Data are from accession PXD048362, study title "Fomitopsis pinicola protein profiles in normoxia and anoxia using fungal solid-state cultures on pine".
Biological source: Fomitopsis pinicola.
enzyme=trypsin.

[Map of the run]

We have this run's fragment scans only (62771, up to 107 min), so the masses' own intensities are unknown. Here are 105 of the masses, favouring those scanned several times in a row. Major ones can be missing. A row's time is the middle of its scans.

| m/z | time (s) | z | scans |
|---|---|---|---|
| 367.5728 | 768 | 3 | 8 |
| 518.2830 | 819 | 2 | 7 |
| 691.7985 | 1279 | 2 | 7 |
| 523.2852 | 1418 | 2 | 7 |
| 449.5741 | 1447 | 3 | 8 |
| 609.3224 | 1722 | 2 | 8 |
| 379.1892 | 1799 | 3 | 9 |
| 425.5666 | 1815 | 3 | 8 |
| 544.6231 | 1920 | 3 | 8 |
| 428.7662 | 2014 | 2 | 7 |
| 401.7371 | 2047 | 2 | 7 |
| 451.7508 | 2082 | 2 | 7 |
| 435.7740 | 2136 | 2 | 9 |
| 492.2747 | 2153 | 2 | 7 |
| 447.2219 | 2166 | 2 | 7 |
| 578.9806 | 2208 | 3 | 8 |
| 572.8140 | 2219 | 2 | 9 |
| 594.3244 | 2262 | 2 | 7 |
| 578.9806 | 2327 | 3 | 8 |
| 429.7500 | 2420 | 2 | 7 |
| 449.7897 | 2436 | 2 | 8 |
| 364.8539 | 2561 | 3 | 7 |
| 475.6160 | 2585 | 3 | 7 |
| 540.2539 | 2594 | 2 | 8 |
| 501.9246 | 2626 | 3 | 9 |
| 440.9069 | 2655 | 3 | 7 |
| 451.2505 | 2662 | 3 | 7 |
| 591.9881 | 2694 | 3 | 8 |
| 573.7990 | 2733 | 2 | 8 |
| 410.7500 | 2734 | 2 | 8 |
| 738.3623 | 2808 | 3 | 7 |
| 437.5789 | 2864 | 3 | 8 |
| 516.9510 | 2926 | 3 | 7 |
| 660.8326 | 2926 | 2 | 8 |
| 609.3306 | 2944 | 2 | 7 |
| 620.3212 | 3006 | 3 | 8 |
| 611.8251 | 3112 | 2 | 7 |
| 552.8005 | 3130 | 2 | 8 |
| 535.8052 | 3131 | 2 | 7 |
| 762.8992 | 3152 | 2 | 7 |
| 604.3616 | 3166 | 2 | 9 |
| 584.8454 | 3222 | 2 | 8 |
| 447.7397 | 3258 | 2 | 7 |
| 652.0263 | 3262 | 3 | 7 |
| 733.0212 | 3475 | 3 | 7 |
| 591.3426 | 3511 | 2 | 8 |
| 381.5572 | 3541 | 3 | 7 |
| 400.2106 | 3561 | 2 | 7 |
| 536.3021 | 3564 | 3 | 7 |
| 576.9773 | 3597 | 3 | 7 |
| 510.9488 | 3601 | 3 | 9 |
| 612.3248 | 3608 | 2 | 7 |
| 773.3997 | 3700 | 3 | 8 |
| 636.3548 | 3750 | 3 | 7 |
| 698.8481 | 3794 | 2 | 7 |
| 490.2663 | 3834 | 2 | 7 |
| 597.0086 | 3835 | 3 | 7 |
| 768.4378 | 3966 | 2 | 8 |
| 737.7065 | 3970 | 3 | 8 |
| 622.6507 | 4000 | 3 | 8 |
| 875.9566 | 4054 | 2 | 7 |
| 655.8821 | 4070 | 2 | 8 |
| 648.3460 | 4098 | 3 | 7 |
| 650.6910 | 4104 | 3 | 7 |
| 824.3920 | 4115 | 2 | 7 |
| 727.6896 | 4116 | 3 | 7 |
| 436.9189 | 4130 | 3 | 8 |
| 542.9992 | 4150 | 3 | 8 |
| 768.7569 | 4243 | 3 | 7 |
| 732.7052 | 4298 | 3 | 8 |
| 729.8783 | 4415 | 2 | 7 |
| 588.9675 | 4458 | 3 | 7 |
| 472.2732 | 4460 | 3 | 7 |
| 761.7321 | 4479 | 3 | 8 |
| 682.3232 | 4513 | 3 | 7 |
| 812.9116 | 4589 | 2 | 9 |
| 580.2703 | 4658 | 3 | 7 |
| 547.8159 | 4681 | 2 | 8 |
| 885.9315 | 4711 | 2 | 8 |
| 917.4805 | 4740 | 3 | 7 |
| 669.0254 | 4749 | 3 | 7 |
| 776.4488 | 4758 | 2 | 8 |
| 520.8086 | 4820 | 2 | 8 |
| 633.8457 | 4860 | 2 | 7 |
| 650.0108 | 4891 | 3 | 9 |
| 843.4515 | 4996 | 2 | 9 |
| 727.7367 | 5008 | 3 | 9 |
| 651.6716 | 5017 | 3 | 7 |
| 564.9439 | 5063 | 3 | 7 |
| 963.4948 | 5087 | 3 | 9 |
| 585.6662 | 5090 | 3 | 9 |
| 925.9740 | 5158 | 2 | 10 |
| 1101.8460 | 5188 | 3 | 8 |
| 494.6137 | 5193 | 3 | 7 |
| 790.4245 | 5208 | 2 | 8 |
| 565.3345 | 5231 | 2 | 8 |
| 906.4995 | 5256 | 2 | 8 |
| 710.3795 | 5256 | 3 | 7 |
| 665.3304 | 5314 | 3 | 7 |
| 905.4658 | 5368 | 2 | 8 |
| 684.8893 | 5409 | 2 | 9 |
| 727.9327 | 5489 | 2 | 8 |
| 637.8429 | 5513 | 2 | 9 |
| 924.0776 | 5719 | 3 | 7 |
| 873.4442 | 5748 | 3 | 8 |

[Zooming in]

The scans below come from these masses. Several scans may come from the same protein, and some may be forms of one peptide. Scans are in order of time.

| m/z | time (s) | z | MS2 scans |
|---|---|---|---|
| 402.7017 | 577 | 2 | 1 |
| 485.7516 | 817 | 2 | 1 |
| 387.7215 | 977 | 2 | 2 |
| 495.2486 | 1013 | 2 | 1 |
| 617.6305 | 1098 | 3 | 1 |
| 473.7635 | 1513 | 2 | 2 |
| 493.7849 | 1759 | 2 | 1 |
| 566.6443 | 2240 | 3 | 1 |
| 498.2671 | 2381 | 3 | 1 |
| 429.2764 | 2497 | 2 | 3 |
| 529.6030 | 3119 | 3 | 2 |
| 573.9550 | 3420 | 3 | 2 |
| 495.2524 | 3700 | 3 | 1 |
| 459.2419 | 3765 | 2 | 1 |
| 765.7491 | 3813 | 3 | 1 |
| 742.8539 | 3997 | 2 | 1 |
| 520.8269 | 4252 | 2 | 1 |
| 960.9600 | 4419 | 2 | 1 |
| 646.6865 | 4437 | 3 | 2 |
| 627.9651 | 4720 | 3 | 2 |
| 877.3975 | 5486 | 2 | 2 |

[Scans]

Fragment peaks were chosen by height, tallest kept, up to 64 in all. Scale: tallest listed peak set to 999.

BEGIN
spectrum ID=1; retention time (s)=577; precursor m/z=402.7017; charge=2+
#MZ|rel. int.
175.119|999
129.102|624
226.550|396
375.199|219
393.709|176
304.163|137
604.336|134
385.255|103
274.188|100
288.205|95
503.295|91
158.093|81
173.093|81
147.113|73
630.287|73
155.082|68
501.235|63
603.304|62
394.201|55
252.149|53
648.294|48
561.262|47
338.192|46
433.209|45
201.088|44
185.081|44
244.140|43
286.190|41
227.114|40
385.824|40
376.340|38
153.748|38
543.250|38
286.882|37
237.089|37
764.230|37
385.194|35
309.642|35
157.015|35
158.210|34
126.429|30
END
Ions assigned: {"175.12": "y1", "304.16": "y2", "375.20": "y3", "561.26": "y5", "648.29": "y6", "244.14": "b2", "630.29": "b6", "158.09": "y1-NH3", "543.25": "y5-H2O", "227.11": "b2-NH3"}
ID: RSDAAER 95%
Source protein: Uncharacterized protein (DAEQUDRAFT_723749, A0A165S923, Daedalea quercina)

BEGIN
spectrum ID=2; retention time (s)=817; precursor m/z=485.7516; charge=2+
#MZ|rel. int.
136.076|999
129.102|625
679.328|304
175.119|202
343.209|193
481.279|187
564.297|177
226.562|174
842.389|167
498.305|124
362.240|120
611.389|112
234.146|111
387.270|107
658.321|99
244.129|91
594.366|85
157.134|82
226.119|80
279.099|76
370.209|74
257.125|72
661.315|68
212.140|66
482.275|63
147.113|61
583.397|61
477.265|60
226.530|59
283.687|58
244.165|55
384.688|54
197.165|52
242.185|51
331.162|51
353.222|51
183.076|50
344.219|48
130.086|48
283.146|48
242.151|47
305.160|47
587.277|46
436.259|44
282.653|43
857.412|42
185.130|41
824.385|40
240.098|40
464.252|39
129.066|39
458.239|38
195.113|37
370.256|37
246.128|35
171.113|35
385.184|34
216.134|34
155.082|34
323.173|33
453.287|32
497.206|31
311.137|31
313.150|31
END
Ions assigned: {"175.12": "y1", "343.21": "y3", "458.24": "y4", "587.28": "y5", "658.32": "y6", "857.41": "y8", "185.13": "b2", "384.69": "y7-H2O++", "385.18": "y7-NH3++", "157.13": "a2"}
ID: LAQAEDPAR 90%
Source protein: DUF2264 domain-containing protein (FOMPIDRAFT_1061956, S8E1K3, Fomitopsis schrenkii)
Apparently also in the isolation window: KLQQIYDSDKSK [z=3] - y1 147.11, y2 234.15, b2 242.19, y3 362.24, y4 477.27, b4 498.31, y5 564.30, b5 611.39, y6 679.33, y7 842.39

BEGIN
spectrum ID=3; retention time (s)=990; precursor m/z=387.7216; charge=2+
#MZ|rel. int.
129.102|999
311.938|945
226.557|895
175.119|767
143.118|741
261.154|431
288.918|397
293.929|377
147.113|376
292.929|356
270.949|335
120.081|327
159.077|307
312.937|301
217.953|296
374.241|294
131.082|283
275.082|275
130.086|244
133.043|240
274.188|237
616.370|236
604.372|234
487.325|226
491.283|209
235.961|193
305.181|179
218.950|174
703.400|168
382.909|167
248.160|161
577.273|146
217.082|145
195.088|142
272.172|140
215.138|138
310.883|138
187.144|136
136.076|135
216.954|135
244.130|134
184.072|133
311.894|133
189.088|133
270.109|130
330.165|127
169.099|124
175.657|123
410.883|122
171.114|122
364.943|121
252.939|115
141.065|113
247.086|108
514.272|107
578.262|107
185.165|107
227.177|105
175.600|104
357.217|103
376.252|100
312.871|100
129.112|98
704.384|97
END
Ions assigned: {"147.11": "y1", "261.15": "y2", "374.24": "y3", "487.33": "y4", "616.37": "y5", "703.40": "y6", "159.08": "b2", "129.10": "y1-H2O", "130.09": "y1-NH3", "244.13": "y2-NH3", "357.22": "y3-NH3", "141.07": "b2-H2O", "270.11": "b3-H2O", "131.08": "a2"}
ID: ASELINK 99%
Source protein: ATP synthase subunit 4 (FOMPIDRAFT_1026233, S8F615, Fomitopsis schrenkii)

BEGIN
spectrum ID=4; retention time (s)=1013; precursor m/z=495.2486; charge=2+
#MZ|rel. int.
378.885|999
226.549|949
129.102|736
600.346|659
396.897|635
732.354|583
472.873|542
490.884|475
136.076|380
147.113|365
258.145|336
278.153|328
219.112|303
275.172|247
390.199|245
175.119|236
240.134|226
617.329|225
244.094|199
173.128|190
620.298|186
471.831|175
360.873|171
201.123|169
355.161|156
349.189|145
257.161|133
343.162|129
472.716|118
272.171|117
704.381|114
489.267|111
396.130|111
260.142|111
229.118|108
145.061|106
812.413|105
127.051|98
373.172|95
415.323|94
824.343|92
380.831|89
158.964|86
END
Ions assigned: {"147.11": "y1", "275.17": "y2", "390.20": "y3", "489.27": "y4", "617.33": "y5", "732.35": "y6", "145.06": "b2", "258.15": "b3", "373.17": "b4", "129.10": "y1-H2O", "257.16": "y2-H2O", "127.05": "b2-H2O", "240.13": "b3-H2O", "355.16": "b4-H2O", "343.16": "internal DQV"}
ID: GSLDQVDQK 99%
Source protein: PCI domain-containing protein (FOMPIDRAFT_1147641, S8E7H9, Fomitopsis schrenkii)

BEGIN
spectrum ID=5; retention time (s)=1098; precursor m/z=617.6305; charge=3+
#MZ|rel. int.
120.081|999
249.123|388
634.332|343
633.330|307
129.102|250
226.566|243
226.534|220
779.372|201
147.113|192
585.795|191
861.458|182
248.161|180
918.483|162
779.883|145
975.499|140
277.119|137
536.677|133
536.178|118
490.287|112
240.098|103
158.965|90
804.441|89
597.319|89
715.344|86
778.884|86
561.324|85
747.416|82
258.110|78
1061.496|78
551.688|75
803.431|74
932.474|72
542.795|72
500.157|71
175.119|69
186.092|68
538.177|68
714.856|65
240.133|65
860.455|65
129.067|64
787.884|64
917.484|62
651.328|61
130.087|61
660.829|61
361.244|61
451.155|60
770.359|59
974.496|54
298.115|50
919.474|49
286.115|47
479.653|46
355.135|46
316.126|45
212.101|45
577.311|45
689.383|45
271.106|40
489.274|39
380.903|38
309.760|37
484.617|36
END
Ions assigned: {"147.11": "y1", "248.16": "y2", "361.24": "y3", "490.29": "y4", "561.32": "y5", "689.38": "y6", "932.47": "y8", "787.88": "y13++", "277.12": "b2", "129.10": "y1-H2O", "130.09": "y1-NH3", "714.86": "y12-H2O++", "715.34": "y12-NH3++", "778.88": "y13-H2O++", "779.37": "y13-NH3++", "249.12": "a2", "120.08": "imm F"}
ID: FEQQEKENEQAELTK 99%
Source protein: ATP synthase subunit 4 (FOMPIDRAFT_1026233, S8F615, Fomitopsis schrenkii)

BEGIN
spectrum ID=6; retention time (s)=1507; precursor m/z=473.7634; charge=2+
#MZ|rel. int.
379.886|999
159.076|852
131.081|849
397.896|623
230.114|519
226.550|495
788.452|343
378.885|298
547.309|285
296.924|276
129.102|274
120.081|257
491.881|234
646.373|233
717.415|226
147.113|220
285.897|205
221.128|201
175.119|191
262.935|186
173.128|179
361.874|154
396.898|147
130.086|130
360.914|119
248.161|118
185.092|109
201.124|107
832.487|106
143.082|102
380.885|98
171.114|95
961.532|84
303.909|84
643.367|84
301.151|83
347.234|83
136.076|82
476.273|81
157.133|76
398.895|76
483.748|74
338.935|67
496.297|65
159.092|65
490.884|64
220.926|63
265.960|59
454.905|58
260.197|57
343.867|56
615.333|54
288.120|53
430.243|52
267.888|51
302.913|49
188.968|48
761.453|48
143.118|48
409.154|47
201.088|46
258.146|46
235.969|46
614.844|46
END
Ions assigned: no ion series assigned
ID: none found

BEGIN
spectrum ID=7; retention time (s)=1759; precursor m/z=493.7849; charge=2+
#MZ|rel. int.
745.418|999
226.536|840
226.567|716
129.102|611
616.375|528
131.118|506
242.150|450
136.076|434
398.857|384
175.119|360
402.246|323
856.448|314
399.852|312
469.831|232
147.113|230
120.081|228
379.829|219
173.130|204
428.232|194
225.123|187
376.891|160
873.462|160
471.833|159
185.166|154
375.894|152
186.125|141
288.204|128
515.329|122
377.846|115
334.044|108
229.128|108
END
Ions assigned: no ion series assigned
ID: none found

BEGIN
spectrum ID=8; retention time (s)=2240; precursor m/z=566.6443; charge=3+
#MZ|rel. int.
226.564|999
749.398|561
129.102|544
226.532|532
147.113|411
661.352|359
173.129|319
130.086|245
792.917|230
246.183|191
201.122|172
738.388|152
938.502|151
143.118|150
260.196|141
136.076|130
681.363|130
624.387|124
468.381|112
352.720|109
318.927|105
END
Ions assigned: {"147.11": "y1", "260.20": "y2", "661.35": "y7", "749.40": "y16++", "792.92": "y17++", "201.12": "b2", "624.39": "b6", "938.50": "b10", "129.10": "y1-H2O", "130.09": "y1-NH3", "173.13": "a2"}
ID: ISPLRGEGAGVGDASALK 90%
Source protein: 6-phosphogluconate dehydrogenase C-terminal domain-like protein (FOMPIDRAFT_52102, S8ECG8, Fomitopsis schrenkii)

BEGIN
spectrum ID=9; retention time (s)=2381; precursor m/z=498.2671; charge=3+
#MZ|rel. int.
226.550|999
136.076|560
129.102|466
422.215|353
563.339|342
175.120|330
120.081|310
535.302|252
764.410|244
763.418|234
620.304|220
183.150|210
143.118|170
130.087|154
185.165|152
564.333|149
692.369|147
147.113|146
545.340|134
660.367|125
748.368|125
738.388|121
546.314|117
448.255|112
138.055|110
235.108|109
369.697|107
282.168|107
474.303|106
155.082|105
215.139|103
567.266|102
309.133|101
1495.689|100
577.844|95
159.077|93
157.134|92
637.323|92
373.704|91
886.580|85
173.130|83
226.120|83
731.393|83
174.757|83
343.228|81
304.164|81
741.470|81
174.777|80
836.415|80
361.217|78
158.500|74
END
Ions assigned: {"175.12": "y1", "448.26": "y4", "620.30": "y6", "748.37": "y7", "309.13": "b3", "422.22": "b4", "535.30": "b5"}
ID: HGNLIPLQGDVSSR 99%
Source protein: NAD-binding protein (FOMPIDRAFT_60996, S8DS99, Fomitopsis schrenkii)

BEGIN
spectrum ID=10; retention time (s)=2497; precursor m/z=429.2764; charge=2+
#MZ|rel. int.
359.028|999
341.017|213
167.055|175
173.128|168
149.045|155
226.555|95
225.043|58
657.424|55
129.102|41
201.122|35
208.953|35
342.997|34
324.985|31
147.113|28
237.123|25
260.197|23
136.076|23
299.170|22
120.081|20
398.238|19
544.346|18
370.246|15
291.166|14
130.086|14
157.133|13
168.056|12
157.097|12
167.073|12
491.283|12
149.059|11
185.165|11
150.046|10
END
Ions assigned: {"147.11": "y1", "260.20": "y2", "544.35": "y5", "657.42": "y6", "201.12": "b2", "129.10": "y1-H2O", "130.09": "y1-NH3", "173.13": "a2"}
ID: TVIANVLK 90%
Source protein: ATP synthase subunit 4 (FOMPIDRAFT_1026233, S8F615, Fomitopsis schrenkii)

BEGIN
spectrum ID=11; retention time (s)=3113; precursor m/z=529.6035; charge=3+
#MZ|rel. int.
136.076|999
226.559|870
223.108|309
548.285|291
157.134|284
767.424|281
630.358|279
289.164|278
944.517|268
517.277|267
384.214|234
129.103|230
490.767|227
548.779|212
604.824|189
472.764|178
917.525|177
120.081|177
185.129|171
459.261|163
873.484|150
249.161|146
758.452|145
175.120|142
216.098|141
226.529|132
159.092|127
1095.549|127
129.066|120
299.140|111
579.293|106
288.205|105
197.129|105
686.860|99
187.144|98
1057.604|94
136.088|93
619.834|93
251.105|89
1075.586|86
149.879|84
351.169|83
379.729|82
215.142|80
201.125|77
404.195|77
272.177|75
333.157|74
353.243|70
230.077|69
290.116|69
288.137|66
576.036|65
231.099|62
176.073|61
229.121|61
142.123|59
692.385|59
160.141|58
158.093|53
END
Ions assigned: {"175.12": "y1", "289.16": "y3", "404.20": "y4", "517.28": "y5", "630.36": "y6", "767.42": "y7", "384.21": "y7++", "490.77": "y10++", "1095.55": "y11", "548.29": "y11++", "604.82": "y12++", "129.07": "b2", "216.10": "b3", "158.09": "y1-NH3", "230.08": "internal DGG", "136.08": "imm Y"}
ID: AGSYIDGGVHIIDGGR 99%
Source protein: NAD-binding protein (FOMPIDRAFT_60996, S8DS99, Fomitopsis schrenkii)

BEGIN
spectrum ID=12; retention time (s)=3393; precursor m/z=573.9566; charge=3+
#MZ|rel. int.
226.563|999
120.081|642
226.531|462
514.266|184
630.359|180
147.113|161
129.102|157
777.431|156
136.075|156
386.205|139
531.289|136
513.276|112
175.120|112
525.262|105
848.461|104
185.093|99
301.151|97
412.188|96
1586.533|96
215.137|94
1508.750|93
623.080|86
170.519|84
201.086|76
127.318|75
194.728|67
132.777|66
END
Ions assigned: {"147.11": "y1", "531.29": "y4", "630.36": "y5", "777.43": "y6", "848.46": "y7", "129.10": "y1-H2O", "386.21": "y3-NH3", "513.28": "y4-H2O", "514.27": "y4-NH3", "412.19": "b4-H2O", "525.26": "b5-H2O", "301.15": "internal TAQ", "120.08": "imm F"}
ID: ETAQLEAEAFVQQQK 90%
Source protein: ATP synthase subunit 4 (FOMPIDRAFT_1026233, S8F615, Fomitopsis schrenkii)

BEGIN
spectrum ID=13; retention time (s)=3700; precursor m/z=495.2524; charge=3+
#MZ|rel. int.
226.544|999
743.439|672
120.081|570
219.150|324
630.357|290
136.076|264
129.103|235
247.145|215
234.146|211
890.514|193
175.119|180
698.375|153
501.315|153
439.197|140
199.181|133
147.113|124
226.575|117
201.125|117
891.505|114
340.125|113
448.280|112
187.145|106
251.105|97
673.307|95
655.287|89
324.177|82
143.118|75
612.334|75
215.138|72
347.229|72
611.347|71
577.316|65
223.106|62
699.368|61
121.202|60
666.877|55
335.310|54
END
Ions assigned: {"147.11": "y1", "234.15": "y2", "347.23": "y3", "448.28": "y4", "611.35": "y5", "698.38": "y6", "340.13": "b3", "439.20": "b4", "673.31": "b6", "129.10": "y1-H2O", "655.29": "b6-H2O", "120.08": "imm F", "136.08": "imm Y"}
ID: DSHVFSLSYTLSK 99%
Source protein: NAD-binding protein (FOMPIDRAFT_60996, S8DS99, Fomitopsis schrenkii)

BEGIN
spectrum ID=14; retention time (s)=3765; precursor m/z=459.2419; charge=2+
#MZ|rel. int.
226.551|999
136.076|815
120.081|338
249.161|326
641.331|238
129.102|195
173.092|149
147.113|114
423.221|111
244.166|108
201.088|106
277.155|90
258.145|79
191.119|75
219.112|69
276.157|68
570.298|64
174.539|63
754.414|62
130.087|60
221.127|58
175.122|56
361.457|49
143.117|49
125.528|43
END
Ions assigned: {"147.11": "y1", "276.16": "y2", "423.22": "y3", "570.30": "y4", "641.33": "y5", "754.41": "y6", "277.16": "b2", "129.10": "y1-H2O", "130.09": "y1-NH3", "258.15": "y2-H2O", "249.16": "a2", "191.12": "internal AF-CO", "219.11": "internal AF", "120.08": "imm F", "136.08": "imm Y"}
ID: YLAFFEK 99%
Source protein: GST N-terminal domain-containing protein (FOMPIDRAFT_1142855, S8EEE3, Fomitopsis schrenkii)

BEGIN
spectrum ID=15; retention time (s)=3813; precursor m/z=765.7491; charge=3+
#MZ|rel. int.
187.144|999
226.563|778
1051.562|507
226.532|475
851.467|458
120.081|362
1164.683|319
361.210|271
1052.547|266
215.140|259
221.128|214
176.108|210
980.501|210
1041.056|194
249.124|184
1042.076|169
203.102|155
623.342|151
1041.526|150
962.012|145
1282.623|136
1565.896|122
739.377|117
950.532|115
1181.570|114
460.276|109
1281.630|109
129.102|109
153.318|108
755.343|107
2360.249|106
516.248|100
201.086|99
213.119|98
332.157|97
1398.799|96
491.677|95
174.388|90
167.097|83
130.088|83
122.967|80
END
Ions assigned: {"851.47": "y8", "950.53": "y9", "1164.68": "y11", "962.01": "y20++", "1041.06": "y22++", "215.14": "b2", "129.10": "y1-H2O", "130.09": "y1-NH3", "187.14": "a2", "120.08": "imm F"}
ID: TLSAGGSGVSSQVLTVSSIGGFRK 60%; alternatively something else 40%
Source protein: NAD-binding protein (FOMPIDRAFT_60996, S8DS99, Fomitopsis schrenkii), if the peptide is right

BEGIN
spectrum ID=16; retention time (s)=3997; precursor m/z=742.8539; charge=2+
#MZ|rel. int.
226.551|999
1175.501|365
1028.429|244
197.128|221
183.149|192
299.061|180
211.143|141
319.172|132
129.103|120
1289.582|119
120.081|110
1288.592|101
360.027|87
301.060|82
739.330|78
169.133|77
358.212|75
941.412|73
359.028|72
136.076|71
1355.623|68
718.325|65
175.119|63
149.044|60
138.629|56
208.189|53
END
Ions assigned: {"175.12": "y1", "319.17": "y3", "739.33": "y7", "941.41": "y9", "1028.43": "y10", "1175.50": "y11", "1288.59": "y12", "197.13": "b2", "169.13": "a2", "358.21": "internal PLF", "120.08": "imm F"}
ID: VPLFSSDFASDGSR 99%
Source protein: Glucose-methanol-choline oxidoreductase N-terminal domain-containing protein (FOMPIDRAFT_1150457, S8DUR8, Fomitopsis schrenkii)

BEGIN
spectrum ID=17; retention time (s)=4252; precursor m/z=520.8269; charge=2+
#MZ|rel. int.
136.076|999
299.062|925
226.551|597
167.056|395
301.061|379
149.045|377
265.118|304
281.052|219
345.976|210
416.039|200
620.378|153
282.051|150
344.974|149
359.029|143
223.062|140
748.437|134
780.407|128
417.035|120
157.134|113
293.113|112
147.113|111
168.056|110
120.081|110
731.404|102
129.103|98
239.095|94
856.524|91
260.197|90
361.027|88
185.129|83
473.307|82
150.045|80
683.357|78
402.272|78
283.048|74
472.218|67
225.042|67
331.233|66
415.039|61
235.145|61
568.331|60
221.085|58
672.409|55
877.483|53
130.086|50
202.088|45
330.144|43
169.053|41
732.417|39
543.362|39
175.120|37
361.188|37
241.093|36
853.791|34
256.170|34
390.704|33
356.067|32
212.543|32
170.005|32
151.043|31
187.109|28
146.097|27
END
Ions assigned: {"175.12": "y1", "543.36": "y5", "672.41": "y6", "856.52": "y8", "185.13": "b2", "256.17": "b3", "157.13": "a2"}
ID: ALALELAIAR 45%; alternatively something else 55%
Source protein: Putative polyketide synthase (pks6, S8DT28, Fomitopsis schrenkii), if the peptide is right

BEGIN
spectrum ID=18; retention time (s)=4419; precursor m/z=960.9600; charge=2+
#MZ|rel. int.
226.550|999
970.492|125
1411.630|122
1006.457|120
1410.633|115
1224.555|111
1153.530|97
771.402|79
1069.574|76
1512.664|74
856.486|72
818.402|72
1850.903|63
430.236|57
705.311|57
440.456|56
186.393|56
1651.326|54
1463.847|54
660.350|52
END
Ions assigned: {"705.31": "y7", "818.40": "y8", "1006.46": "y10", "1153.53": "y11", "1224.56": "y12", "1410.63": "y14", "1411.63": "y14 13C"}
ID: ALGPATGEAFGMLESGGEAR 90%
Source protein: DUF2264 domain-containing protein (FOMPIDRAFT_1061956, S8E1K3, Fomitopsis schrenkii)

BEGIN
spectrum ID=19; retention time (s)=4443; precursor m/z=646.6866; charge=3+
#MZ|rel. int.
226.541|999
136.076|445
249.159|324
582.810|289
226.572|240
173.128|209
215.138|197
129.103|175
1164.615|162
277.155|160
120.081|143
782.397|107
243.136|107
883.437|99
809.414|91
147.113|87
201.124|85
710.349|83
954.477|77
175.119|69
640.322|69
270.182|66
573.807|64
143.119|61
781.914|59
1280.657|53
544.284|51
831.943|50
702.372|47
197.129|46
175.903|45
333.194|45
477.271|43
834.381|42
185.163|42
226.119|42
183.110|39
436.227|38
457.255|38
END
Ions assigned: {"175.12": "y1", "457.26": "y5", "544.28": "y6", "782.40": "y8", "883.44": "y9", "954.48": "y10", "1164.62": "y12", "582.81": "y12++", "640.32": "y13++", "781.91": "y16++", "277.16": "b2", "573.81": "y12-H2O++", "249.16": "a2", "270.18": "internal LVG", "136.08": "imm Y"}
ID: YLVGLLDPLATHTSPGGAR 99%
Source protein: DUF2264 domain-containing protein (FOMPIDRAFT_1061956, S8E1K3, Fomitopsis schrenkii)

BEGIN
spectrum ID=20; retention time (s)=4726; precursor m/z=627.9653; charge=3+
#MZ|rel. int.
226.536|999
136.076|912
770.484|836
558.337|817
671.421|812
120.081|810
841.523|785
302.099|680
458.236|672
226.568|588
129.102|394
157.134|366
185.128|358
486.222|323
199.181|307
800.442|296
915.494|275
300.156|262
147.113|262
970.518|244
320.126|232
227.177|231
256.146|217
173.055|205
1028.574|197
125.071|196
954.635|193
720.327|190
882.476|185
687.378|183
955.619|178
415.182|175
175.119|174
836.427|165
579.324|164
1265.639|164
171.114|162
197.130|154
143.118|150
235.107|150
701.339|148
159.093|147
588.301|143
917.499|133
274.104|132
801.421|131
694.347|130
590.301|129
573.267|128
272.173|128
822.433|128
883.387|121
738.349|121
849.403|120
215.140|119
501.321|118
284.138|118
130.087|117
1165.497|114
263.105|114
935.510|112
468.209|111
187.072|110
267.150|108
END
Ions assigned: {"175.12": "y1", "458.24": "y4", "573.27": "y5", "720.33": "y6", "883.39": "y7", "590.30": "b5", "836.43": "b7", "120.08": "imm F", "136.08": "imm Y"}
ID: KFAQDFVYYFDPEGR 99%
Source protein: DUF2264 domain-containing protein (FOMPIDRAFT_1061956, S8E1K3, Fomitopsis schrenkii)
Apparently also in the isolation window: DGELAVLGVVGAR [z=2] - b2 173.06, b3 302.10, b4 415.18, b5 486.22, y6 558.34, y7 671.42, y8 770.48, y9 841.52

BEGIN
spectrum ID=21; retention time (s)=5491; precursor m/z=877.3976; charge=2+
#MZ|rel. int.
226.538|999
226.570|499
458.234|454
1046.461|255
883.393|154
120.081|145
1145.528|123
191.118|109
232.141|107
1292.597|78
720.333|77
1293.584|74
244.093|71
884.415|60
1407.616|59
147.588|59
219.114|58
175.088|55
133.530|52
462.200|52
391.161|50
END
Against scan 20, the neutral mass is about 128.09 Da lighter. Shared peaks include that scan's y4, y6 and y7. Shifted by that mass: scan 20's b5 to 462.20 (b4 here).
Ions assigned: {"232.14": "y2", "458.23": "y4", "720.33": "y6", "883.39": "y7", "1046.46": "y8", "1145.53": "y9", "1292.60": "y10", "1407.62": "y11", "219.11": "b2", "462.20": "b4", "191.12": "a2", "244.09": "internal QD", "391.16": "internal QDF", "120.08": "imm F"}
ID: FAQDFVYYFDPEGR 99%
Source protein: DUF2264 domain-containing protein (FOMPIDRAFT_1061956, S8E1K3, Fomitopsis schrenkii)

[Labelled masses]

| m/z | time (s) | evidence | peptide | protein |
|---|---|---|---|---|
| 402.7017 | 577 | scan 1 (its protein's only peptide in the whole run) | RSDAAER | Uncharacterized protein (A0A165S923) (rests on one peptide) |
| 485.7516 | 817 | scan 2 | LAQAEDPAR | DUF2264 domain-containing protein (S8E1K3) |
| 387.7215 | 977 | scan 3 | ASELINK | ATP synthase subunit 4 (S8F615) |
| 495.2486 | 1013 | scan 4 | GSLDQVDQK | PCI domain-containing protein (S8E7H9) |
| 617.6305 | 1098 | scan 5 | FEQQEKENEQAELTK | ATP synthase subunit 4 (S8F615) |
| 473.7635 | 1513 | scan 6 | unassigned | - |
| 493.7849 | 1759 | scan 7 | unassigned | - |
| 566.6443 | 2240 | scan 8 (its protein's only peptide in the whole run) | ISPLRGEGAGVGDASALK | 6-phosphogluconate dehydrogenase C-terminal domain-like protein (S8ECG8) (rests on one peptide) |
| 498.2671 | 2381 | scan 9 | HGNLIPLQGDVSSR | NAD-binding protein (S8DS99) |
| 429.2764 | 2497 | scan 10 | TVIANVLK | ATP synthase subunit 4 (S8F615) |
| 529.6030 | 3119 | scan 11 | AGSYIDGGVHIIDGGR | NAD-binding protein (S8DS99) |
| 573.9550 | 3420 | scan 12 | ETAQLEAEAFVQQQK | ATP synthase subunit 4 (S8F615) |
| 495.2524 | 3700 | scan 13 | DSHVFSLSYTLSK | NAD-binding protein (S8DS99) |
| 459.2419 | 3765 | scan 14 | YLAFFEK | GST N-terminal domain-containing protein (S8EEE3) |
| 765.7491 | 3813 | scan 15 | TLSAGGSGVSSQVLTVSSIGGFRK (uncertain) | NAD-binding protein (S8DS99), if the peptide is right |
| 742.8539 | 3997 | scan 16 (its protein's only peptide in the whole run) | VPLFSSDFASDGSR | Glucose-methanol-choline oxidoreductase N-terminal domain-containing protein (S8DUR8) (rests on one peptide) |
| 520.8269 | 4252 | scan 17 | ALALELAIAR (only a guess) | pks6, if the peptide is right |
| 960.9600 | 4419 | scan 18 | ALGPATGEAFGMLESGGEAR | DUF2264 domain-containing protein (S8E1K3) |
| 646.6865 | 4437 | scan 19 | YLVGLLDPLATHTSPGGAR | DUF2264 domain-containing protein (S8E1K3) |
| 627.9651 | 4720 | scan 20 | KFAQDFVYYFDPEGR | DUF2264 domain-containing protein (S8E1K3) |
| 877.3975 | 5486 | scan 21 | FAQDFVYYFDPEGR | DUF2264 domain-containing protein (S8E1K3) |

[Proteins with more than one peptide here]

- Scans 2, 18, 19, 20 and 21: 5 peptides of DUF2264 domain-containing protein (FOMPIDRAFT_1061956, S8E1K3, Fomitopsis schrenkii). These scans cover residues 24-42, 227-235, 245-259 and 528-547 of its 640 residues.
- Scans 3, 5, 10 and 12: 4 peptides of ATP synthase subunit 4 (FOMPIDRAFT_1026233, S8F615, Fomitopsis schrenkii). These scans cover residues 46-52, 161-175 and 192-214 of its 242 residues.
- Scans 9, 11 and 13: 3 peptides of NAD-binding protein (FOMPIDRAFT_60996, S8DS99, Fomitopsis schrenkii). These scans cover residues 64-77, 190-202 and 274-289 of its 297 residues. Scan 15 may belong here too.